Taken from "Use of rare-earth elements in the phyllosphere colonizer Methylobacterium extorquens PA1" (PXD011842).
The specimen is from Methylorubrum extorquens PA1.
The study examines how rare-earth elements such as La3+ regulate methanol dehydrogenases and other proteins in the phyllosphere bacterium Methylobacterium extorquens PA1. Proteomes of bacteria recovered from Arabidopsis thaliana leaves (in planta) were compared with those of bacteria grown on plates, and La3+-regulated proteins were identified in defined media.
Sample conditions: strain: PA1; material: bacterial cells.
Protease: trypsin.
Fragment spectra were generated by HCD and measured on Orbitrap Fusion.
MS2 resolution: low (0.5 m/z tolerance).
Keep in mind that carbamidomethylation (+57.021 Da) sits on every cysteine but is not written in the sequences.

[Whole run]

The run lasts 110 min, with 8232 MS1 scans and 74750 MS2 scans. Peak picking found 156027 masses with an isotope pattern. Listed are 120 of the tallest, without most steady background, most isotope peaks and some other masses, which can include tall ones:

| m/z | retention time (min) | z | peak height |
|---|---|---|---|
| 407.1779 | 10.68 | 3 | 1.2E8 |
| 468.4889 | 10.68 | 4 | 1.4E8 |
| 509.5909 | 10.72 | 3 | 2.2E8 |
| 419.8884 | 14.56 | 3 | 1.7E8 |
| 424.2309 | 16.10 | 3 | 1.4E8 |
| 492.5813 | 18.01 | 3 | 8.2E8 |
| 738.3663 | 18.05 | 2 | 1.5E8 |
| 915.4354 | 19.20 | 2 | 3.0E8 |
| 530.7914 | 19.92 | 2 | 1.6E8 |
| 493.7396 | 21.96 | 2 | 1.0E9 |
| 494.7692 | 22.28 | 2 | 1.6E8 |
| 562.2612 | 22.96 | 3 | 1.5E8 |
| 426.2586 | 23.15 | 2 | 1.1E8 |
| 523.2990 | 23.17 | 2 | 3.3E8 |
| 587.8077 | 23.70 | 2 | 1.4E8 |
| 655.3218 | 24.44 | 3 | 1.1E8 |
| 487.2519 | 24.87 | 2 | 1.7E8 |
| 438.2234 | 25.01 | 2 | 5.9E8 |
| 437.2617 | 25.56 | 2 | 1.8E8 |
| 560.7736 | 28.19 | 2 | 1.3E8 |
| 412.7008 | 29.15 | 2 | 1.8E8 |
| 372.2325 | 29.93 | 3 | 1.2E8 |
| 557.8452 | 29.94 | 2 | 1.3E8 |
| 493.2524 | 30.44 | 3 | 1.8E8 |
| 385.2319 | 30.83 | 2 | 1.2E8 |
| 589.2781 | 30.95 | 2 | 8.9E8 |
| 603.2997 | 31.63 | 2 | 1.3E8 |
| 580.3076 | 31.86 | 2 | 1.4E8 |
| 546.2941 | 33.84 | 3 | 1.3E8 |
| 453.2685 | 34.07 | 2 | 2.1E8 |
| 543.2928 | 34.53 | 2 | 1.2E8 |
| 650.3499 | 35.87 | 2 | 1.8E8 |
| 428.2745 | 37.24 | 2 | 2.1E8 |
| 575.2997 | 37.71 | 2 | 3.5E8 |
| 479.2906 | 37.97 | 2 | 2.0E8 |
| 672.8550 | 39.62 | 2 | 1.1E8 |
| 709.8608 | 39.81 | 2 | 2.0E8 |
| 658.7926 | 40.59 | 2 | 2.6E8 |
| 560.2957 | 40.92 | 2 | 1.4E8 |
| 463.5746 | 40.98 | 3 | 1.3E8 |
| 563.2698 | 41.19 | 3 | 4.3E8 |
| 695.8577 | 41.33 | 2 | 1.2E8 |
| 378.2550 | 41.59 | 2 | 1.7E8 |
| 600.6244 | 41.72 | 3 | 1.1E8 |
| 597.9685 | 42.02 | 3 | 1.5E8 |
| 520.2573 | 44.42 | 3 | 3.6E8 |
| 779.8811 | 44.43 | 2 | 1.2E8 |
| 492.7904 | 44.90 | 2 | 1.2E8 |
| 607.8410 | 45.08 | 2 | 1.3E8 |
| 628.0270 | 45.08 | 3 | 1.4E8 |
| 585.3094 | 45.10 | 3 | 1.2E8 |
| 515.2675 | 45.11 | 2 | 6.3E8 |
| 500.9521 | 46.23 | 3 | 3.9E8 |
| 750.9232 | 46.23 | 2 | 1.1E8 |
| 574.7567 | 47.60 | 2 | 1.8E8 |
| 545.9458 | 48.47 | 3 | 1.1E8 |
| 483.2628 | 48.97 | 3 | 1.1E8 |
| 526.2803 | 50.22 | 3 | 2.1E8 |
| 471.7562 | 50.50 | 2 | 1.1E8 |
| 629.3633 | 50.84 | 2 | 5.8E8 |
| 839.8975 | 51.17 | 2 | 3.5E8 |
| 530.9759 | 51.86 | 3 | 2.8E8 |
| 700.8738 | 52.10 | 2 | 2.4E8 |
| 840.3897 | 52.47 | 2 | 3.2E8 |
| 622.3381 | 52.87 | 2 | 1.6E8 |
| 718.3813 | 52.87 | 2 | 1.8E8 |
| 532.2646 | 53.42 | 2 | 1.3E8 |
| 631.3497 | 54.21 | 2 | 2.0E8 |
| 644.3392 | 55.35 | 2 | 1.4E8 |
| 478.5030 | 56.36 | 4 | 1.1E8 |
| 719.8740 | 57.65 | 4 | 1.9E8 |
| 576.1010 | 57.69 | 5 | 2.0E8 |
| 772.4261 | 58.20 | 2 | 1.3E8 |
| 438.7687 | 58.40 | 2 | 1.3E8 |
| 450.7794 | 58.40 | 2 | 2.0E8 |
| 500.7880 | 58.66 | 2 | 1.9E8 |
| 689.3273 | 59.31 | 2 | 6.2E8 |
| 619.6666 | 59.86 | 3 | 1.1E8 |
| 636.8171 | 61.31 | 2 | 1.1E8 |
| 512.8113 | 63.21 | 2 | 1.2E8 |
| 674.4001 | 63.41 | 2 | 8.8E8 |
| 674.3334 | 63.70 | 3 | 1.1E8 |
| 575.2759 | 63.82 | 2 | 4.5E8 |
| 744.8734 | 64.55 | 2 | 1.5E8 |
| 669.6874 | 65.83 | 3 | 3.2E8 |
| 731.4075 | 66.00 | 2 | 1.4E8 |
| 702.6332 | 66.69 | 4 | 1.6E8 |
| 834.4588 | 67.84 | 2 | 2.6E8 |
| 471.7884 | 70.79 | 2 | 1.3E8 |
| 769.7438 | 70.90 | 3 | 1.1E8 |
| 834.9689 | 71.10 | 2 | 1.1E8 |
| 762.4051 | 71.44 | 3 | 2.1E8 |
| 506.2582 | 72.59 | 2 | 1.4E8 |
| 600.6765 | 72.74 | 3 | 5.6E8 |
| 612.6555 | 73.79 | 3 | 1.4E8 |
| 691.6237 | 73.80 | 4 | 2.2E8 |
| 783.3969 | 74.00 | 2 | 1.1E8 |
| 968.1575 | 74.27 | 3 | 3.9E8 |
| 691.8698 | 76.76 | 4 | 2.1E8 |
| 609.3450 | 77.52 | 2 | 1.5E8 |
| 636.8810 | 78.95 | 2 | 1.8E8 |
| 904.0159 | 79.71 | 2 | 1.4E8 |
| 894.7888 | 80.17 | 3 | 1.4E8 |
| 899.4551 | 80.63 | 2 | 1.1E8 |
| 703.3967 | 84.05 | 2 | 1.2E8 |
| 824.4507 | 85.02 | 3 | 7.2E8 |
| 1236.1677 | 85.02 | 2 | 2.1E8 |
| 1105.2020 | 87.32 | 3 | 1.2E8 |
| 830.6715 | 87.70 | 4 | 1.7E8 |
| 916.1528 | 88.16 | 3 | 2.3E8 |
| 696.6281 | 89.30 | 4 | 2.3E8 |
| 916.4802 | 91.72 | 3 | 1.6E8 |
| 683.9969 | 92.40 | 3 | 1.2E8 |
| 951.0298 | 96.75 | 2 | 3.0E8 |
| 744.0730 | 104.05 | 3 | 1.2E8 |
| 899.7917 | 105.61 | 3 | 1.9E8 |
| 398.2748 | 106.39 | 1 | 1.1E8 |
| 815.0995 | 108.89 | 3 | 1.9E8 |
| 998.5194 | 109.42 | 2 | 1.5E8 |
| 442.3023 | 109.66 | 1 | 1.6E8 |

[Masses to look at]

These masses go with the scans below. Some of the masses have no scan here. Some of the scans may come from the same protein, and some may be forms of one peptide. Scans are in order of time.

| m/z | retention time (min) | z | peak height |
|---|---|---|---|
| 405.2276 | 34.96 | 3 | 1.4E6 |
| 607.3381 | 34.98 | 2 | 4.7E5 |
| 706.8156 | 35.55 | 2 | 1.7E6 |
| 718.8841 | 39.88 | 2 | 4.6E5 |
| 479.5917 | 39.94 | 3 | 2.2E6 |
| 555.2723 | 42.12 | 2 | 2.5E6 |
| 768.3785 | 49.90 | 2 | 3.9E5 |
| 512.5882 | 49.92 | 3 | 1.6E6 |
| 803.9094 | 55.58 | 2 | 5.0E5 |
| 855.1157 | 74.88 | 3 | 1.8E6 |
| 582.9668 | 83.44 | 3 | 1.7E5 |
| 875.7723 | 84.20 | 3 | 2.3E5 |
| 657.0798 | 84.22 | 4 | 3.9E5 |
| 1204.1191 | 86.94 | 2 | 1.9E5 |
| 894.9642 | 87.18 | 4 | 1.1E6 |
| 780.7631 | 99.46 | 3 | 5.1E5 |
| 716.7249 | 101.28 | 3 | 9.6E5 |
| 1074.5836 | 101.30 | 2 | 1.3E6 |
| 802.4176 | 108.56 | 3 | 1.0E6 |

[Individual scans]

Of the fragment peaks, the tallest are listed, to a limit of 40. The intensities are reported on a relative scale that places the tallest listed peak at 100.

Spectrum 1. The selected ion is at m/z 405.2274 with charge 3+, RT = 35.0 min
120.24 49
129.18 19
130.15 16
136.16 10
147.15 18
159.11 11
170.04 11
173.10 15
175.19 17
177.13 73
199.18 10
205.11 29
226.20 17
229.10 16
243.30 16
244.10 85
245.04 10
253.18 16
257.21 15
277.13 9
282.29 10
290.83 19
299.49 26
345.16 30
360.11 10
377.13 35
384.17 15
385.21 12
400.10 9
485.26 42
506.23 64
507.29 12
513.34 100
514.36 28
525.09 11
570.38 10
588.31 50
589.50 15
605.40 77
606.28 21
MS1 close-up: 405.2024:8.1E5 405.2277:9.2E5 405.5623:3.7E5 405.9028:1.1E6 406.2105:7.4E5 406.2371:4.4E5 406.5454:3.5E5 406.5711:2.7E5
Suggested sequence: IRNELGWTPK (99%)
What each peak is:
* 147.15 = y1
* 244.10 = y2
* 345.16 = y3
* 173.10 = y3^2
* 588.31 = y5
* 384.17 = b3
* 513.34 = b4
* 253.18 = b2-NH3
* 159.11 = immonium W
* 514.36 = b4 isotope
* 589.50 = y5 isotope

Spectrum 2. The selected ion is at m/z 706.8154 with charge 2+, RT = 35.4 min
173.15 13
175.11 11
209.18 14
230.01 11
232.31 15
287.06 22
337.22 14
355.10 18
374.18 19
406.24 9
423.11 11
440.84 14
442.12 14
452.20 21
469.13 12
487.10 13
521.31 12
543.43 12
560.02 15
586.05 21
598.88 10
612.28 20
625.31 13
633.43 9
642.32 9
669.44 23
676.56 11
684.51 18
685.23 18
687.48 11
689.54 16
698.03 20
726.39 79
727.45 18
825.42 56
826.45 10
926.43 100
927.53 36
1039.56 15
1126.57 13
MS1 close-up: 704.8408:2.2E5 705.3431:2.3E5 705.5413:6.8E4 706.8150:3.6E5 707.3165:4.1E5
Suggested sequence: GGGDSLTVNCGYGR (99%)
What each peak is:
* 175.11 = y1
* 232.31 = y2
* 452.20 = y4
* 612.28 = y5
* 726.39 = y6
* 825.42 = y7
* 926.43 = y8
* 1039.56 = y9
* 1126.57 = y10
* 287.06 = b4
* 374.18 = b5
* 687.48 = b8
* 669.44 = b8-H2O or y13-H2O^2
* 698.03 = precursor-H2O^2
* 727.45 = y6 isotope
* 826.45 = y7 isotope
* 927.53 = y8 isotope

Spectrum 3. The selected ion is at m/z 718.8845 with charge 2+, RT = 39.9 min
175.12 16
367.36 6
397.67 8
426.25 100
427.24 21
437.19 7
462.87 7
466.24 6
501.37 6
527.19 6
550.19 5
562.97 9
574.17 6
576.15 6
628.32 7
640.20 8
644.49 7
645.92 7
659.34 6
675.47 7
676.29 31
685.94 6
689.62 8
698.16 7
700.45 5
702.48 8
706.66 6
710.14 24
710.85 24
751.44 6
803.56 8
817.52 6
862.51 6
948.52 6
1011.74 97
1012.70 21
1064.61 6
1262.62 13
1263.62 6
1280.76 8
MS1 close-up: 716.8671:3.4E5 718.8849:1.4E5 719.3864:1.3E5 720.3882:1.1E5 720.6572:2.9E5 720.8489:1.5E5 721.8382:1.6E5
Suggested sequence: RPGDPAQIIAGADR (90%)
What each peak is:
* 175.12 = y1
* 1011.74 = y10
* 1280.76 = y13
* 426.25 = b4
* 948.52 = b9
* 1262.62 = b13
* 576.15 = b6-H2O
* 817.52 = b8-H2O
* 710.14 = precursor-H2O^2
* 710.85 = precursor-NH3^2
* 427.24 = b4 isotope
* 1012.70 = y10 isotope

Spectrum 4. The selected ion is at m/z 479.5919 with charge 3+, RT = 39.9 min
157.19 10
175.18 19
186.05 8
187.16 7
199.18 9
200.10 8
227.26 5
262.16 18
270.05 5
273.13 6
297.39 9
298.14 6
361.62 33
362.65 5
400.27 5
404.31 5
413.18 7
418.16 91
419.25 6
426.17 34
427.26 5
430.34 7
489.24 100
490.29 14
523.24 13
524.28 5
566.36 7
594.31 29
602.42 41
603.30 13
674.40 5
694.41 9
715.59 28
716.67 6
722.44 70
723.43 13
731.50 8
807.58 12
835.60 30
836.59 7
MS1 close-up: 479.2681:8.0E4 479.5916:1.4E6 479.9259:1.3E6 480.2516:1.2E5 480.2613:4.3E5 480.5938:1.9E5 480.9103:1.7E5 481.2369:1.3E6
Suggested sequence: RPGDPAQIIAGADR (99%)
What each peak is:
* 175.18 = y1
* 418.16 = y4
* 489.24 = y5
* 602.42 = y6
* 715.59 = y7
* 426.17 = b4
* 523.24 = b5
* 262.16 = b5^2
* 594.31 = b6
* 722.44 = b7
* 361.62 = b7^2
* 835.60 = b8
* 157.19 = y1-H2O
* 273.13 = y2-NH3
* 400.27 = y4-H2O
* 419.25 = y4 isotope
* 427.26 = b4 isotope
* 490.29 = y5 isotope
* 524.28 = b5 isotope
* 603.30 = y6 isotope
* 716.67 = y7 isotope
* 723.43 = b7 isotope
* 836.59 = b8 isotope

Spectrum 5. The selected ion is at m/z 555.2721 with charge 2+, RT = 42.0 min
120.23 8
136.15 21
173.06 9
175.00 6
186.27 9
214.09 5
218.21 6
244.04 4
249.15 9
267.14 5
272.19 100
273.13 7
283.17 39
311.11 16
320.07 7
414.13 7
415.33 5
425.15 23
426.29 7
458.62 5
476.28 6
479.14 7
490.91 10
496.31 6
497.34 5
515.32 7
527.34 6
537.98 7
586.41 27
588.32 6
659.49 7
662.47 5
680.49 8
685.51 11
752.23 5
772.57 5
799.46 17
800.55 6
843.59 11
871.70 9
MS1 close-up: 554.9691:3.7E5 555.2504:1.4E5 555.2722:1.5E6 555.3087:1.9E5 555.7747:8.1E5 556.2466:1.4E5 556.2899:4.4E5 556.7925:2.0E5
Suggested sequence: YFNVAGADPR (99%)
What each peak is:
* 175.00 = y1
* 272.19 = y2
* 515.32 = y5
* 586.41 = y6
* 685.51 = y7
* 799.46 = y8
* 311.11 = b2
* 425.15 = b3
* 249.15 = y5-H2O^2
* 283.17 = a2
* 496.31 = a4
* 120.23 = immonium F
* 426.29 = b3 isotope
* 800.55 = y8 isotope

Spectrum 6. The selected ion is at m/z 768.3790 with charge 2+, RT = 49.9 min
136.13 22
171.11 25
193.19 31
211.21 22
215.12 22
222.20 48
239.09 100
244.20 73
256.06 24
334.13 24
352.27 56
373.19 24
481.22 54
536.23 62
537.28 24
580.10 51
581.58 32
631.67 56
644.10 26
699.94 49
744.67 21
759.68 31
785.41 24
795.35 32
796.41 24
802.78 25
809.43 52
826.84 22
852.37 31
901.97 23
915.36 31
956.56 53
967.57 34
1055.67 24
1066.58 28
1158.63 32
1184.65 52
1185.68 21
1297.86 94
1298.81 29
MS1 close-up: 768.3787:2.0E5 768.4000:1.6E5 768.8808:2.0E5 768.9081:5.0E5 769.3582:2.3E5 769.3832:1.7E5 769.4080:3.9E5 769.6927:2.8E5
Suggested sequence: THLEVFGTDYPTR (99%)
What each peak is:
* 373.19 = y3
* 536.23 = y4
* 809.43 = y7
* 956.56 = y8
* 1055.67 = y9
* 1184.65 = y10
* 1297.86 = y11
* 239.09 = b2
* 352.27 = b3
* 481.22 = b4
* 334.13 = b3-H2O
* 211.21 = a2
* 759.68 = precursor-H2O^2
* 136.13 = immonium Y
* 537.28 = y4 isotope
* 1185.68 = y10 isotope
* 1298.81 = y11 isotope

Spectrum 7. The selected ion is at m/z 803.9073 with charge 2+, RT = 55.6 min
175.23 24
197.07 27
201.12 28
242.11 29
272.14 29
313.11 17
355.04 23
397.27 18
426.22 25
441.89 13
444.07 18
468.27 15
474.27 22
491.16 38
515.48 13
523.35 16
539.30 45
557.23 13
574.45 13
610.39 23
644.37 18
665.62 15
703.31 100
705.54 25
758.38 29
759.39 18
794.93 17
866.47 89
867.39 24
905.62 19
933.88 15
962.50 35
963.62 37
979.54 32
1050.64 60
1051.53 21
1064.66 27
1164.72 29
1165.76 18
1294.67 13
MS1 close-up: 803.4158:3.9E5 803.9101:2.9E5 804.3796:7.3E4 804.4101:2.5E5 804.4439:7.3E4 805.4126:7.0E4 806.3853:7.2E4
Suggested sequence: AEAATLALYPDGSATR (99%)
What each peak is:
* 175.23 = y1
* 491.16 = y5
* 703.31 = y7
* 866.47 = y8
* 979.54 = y9
* 1050.64 = y10
* 201.12 = b2
* 272.14 = b3
* 557.23 = b6
* 474.27 = y5-NH3
* 962.50 = y9-NH3
* 426.22 = b5-H2O
* 539.30 = b6-H2O
* 610.39 = b7-H2O
* 794.93 = precursor-H2O^2
* 867.39 = y8 isotope
* 1051.53 = y10 isotope

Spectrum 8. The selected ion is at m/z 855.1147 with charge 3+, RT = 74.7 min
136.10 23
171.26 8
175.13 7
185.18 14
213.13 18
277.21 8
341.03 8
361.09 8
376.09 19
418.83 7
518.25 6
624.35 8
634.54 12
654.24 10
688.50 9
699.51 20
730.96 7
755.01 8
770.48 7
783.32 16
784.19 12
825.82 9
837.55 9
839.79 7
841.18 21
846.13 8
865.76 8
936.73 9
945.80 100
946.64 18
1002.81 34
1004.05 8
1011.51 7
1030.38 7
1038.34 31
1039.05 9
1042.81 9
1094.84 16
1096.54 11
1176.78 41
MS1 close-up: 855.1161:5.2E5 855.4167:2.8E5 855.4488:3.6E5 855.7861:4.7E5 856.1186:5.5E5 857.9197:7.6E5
Suggested sequence: IVYLANPNNPTGTYLPFEEVRR (90%)
What each peak is:
* 175.13 = y1
* 688.50 = y5
* 783.32 = y13^2
* 839.79 = y14^2
* 945.80 = y16^2
* 1038.34 = y18^2
* 1094.84 = y19^2
* 213.13 = b2
* 376.09 = b3
* 1096.54 = b10
* 936.73 = y16-H2O^2
* 185.18 = a2
* 1002.81 = y17^2 or b18^2
* 136.10 = immonium Y

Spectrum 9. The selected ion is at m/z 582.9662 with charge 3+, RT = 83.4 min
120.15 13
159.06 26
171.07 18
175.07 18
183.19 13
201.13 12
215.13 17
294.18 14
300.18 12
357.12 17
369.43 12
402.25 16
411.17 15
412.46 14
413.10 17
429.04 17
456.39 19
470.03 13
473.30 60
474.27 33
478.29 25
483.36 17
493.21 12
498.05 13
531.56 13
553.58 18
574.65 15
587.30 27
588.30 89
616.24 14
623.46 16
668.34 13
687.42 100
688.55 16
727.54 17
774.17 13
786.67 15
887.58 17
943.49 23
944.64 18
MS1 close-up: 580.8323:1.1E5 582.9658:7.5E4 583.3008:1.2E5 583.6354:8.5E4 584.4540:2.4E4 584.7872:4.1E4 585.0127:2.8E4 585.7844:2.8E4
Suggested sequence: IGWMVGSETVVDAINR (99%)
What each peak is:
* 175.07 = y1
* 402.25 = y3
* 473.30 = y4
* 588.30 = y5
* 687.42 = y6
* 887.58 = y8
* 171.07 = b2
* 357.12 = b3
* 587.30 = b5
* 159.06 = immonium W
* 688.55 = y6 isotope

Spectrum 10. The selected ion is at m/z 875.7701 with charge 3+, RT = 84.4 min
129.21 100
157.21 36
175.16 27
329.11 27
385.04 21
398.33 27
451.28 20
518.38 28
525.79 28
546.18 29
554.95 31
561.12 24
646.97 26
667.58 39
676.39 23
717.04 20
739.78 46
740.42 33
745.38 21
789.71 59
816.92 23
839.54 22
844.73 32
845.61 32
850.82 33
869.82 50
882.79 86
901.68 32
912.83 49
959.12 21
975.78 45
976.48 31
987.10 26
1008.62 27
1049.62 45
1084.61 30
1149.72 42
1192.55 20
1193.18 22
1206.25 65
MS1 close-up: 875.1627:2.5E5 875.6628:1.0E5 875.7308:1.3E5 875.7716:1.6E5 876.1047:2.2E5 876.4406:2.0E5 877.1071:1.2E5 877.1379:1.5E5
Suggested sequence: SKLMSEWMLADAAAAHGFTYGVLR (90%)
What each peak is:
* 175.16 = y1
* 912.83 = y8
* 1049.62 = y9
* 561.12 = y10^2
* 667.58 = y13^2
* 816.92 = y16^2
* 882.79 = y17^2
* 975.78 = y18^2
* 329.11 = b3
* 676.39 = b6
* 646.97 = b11^2
* 157.21 = y1-H2O
* 976.48 = b8-NH3
* 869.82 = precursor-H2O^3

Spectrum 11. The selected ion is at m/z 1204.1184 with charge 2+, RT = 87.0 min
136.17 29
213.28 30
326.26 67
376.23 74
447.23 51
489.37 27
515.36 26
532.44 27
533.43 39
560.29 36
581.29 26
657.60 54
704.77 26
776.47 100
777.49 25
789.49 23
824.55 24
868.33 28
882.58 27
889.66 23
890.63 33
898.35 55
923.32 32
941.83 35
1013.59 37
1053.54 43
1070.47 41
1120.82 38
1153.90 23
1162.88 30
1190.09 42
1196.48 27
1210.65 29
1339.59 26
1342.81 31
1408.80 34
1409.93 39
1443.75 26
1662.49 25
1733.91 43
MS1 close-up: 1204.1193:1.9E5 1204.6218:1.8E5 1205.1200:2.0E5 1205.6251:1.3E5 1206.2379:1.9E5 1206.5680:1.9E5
Suggested sequence: IVYLANPNNPTGTYLPFEEVR (99%)
What each peak is:
* 776.47 = y6
* 889.66 = y7
* 1210.65 = y10
* 1408.80 = y12
* 704.77 = y12^2
* 1733.91 = y15
* 213.28 = b2
* 376.23 = b3
* 489.37 = b4
* 560.29 = b5
* 515.36 = y4-NH3
* 532.44 = a5 or y4
* 136.17 = immonium Y
* 777.49 = y6 isotope

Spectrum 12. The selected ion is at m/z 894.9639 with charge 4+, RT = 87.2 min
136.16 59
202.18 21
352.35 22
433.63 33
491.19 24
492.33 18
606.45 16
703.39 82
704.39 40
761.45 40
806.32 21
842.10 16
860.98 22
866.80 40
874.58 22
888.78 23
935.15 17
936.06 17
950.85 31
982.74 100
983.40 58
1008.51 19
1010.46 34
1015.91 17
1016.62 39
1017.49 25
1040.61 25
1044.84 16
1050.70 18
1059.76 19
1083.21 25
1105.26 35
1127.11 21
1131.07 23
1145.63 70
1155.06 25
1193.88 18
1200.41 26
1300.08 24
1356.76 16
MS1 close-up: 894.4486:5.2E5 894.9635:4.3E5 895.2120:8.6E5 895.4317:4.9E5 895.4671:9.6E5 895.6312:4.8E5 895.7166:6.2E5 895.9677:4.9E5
Compared with scan 7, the neutral mass is about 1970.03 Da heavier. The peaks in common include that scan's y5, y7 and y10.
Suggested sequence: LSSNETPLGPSPHAIEALRAEAATLALYPDGSATR (90%)
What each peak is:
* 491.19 = y5
* 606.45 = y6
* 703.39 = y7
* 352.35 = y7^2
* 433.63 = y8^2
* 1050.70 = y10
* 1131.07 = y22^2
* 982.74 = y29^3
* 1016.62 = y30^3
* 1300.08 = b26^2
* 866.80 = b26^3
* 1145.63 = y11-H2O
* 136.16 = immonium Y
* 704.39 = y7 isotope

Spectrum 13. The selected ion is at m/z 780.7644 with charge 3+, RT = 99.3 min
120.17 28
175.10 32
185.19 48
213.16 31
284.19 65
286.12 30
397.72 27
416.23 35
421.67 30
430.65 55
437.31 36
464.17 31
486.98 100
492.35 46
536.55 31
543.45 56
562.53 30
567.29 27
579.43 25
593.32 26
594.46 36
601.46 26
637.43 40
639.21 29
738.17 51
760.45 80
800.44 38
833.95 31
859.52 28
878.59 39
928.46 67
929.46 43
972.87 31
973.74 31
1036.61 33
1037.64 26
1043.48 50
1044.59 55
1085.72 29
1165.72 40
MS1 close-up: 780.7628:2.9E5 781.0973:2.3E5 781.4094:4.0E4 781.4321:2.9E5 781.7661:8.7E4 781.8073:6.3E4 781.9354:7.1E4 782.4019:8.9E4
Suggested sequence: LHAGLPGNVLLVLDGAYAEYVR (99%)
What each peak is:
* 175.10 = y1
* 437.31 = y3
* 637.43 = y5
* 800.44 = y6
* 928.46 = y8
* 1043.48 = y9
* 492.35 = b5
* 760.45 = b8
* 859.52 = b9
* 486.98 = b10^2
* 1085.72 = b11
* 543.45 = b11^2
* 593.32 = b12^2
* 929.46 = y8 isotope

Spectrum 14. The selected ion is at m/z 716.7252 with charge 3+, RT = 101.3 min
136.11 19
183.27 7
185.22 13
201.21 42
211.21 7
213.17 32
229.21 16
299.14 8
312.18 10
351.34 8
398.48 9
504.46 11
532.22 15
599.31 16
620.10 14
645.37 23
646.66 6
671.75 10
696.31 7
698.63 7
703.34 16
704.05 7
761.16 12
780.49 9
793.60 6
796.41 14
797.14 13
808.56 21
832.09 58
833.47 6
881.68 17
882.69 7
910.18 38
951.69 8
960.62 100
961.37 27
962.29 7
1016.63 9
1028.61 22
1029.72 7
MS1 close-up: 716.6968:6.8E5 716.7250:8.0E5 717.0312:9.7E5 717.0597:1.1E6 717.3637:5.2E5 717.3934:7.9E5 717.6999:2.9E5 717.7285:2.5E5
Suggested sequence: IVVPESVADPLGYYLANTVK (90%)
What each peak is:
* 532.22 = y5
* 645.37 = y6
* 808.56 = y7
* 1028.61 = y9
* 620.10 = y11^2
* 213.17 = b2
* 312.18 = b3
* 398.48 = b8^2
* 504.46 = b10^2
* 229.21 = y2-NH3
* 704.05 = y13-H2O^2
* 797.14 = y15-H2O^2
* 185.22 = a2
* 696.31 = a7
* 910.18 = y17-H2O^2 or b9
* 136.11 = immonium Y
* 1029.72 = y9 isotope

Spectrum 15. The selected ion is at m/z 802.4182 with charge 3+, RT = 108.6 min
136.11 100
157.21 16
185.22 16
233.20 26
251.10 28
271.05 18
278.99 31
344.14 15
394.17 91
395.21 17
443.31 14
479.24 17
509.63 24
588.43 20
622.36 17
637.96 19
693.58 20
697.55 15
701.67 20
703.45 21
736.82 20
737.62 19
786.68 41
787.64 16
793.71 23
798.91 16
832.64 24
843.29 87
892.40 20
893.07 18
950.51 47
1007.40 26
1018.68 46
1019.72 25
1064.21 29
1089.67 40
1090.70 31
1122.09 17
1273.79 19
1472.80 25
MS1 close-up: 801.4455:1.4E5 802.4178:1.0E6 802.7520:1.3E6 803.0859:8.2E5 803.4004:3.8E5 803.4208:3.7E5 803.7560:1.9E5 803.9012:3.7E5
Suggested sequence: YDDLDVIVAQALAWEDTLAKR (99%)
What each peak is:
* 588.43 = y5
* 703.45 = y6
* 832.64 = y7
* 1018.68 = y8
* 1089.67 = y9
* 1273.79 = y11
* 701.67 = y12^2
* 1472.80 = y13
* 736.82 = y13^2
* 786.68 = y14^2
* 843.29 = y15^2
* 892.40 = y16^2
* 950.51 = y17^2
* 1064.21 = y19^2
* 278.99 = b2
* 394.17 = b3
* 622.36 = b5
* 157.21 = y1-H2O
* 251.10 = a2
* 479.24 = a4
* 136.11 = immonium Y
* 395.21 = b3 isotope
* 1019.72 = y8 isotope
* 1090.70 = y9 isotope

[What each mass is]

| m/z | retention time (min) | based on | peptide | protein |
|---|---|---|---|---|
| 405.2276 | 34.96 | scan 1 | IRNELGWTPK | galE |
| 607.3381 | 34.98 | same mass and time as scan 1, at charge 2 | IRNELGWTPK | galE |
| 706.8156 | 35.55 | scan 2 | GGGDSLTVNCGYGR | galE |
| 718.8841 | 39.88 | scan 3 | RPGDPAQIIAGADR | galE |
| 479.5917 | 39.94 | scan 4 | RPGDPAQIIAGADR | galE |
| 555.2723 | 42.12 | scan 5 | YFNVAGADPR | galE |
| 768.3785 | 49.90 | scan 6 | THLEVFGTDYPTR | galE |
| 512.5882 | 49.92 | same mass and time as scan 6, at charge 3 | THLEVFGTDYPTR | galE |
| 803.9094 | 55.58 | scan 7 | AEAATLALYPDGSATR | hisC |
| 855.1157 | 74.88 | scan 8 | IVYLANPNNPTGTYLPFEEVRR | hisC |
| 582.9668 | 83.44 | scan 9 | IGWMVGSETVVDAINR | hisC |
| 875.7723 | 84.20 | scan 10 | SKLMSEWMLADAAAAHGFTYGVLR | galE |
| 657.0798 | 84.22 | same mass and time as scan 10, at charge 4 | SKLMSEWMLADAAAAHGFTYGVLR | galE |
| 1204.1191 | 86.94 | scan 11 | IVYLANPNNPTGTYLPFEEVR | hisC |
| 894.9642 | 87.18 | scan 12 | LSSNETPLGPSPHAIEALRAEAATLALYPDGSATR | hisC |
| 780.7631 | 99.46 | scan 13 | LHAGLPGNVLLVLDGAYAEYVR | hisC |
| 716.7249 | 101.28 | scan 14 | IVVPESVADPLGYYLANTVK | galE |
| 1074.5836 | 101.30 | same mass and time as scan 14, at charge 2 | IVVPESVADPLGYYLANTVK | galE |
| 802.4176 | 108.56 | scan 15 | YDDLDVIVAQALAWEDTLAKR | galE |

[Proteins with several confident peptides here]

- Scans 1, 2, 3, 4, 5, 6, 10, 14 and 15: 8 peptides of UDP-glucose 4-epimerase (galE, A0A2N9AP25, Methylorubrum extorquens). These scans cover residues 78-97, 145-178, 204-216, 243-256 and 283-327 of its 330 residues.
- Scans 7, 8, 9, 11, 12 and 13: 6 peptides of Histidinol-phosphate aminotransferase (hisC, A0AAX3WN90, Methylorubrum extorquens). These scans cover residues 38-72, 158-201 and 235-250 of its 372 residues.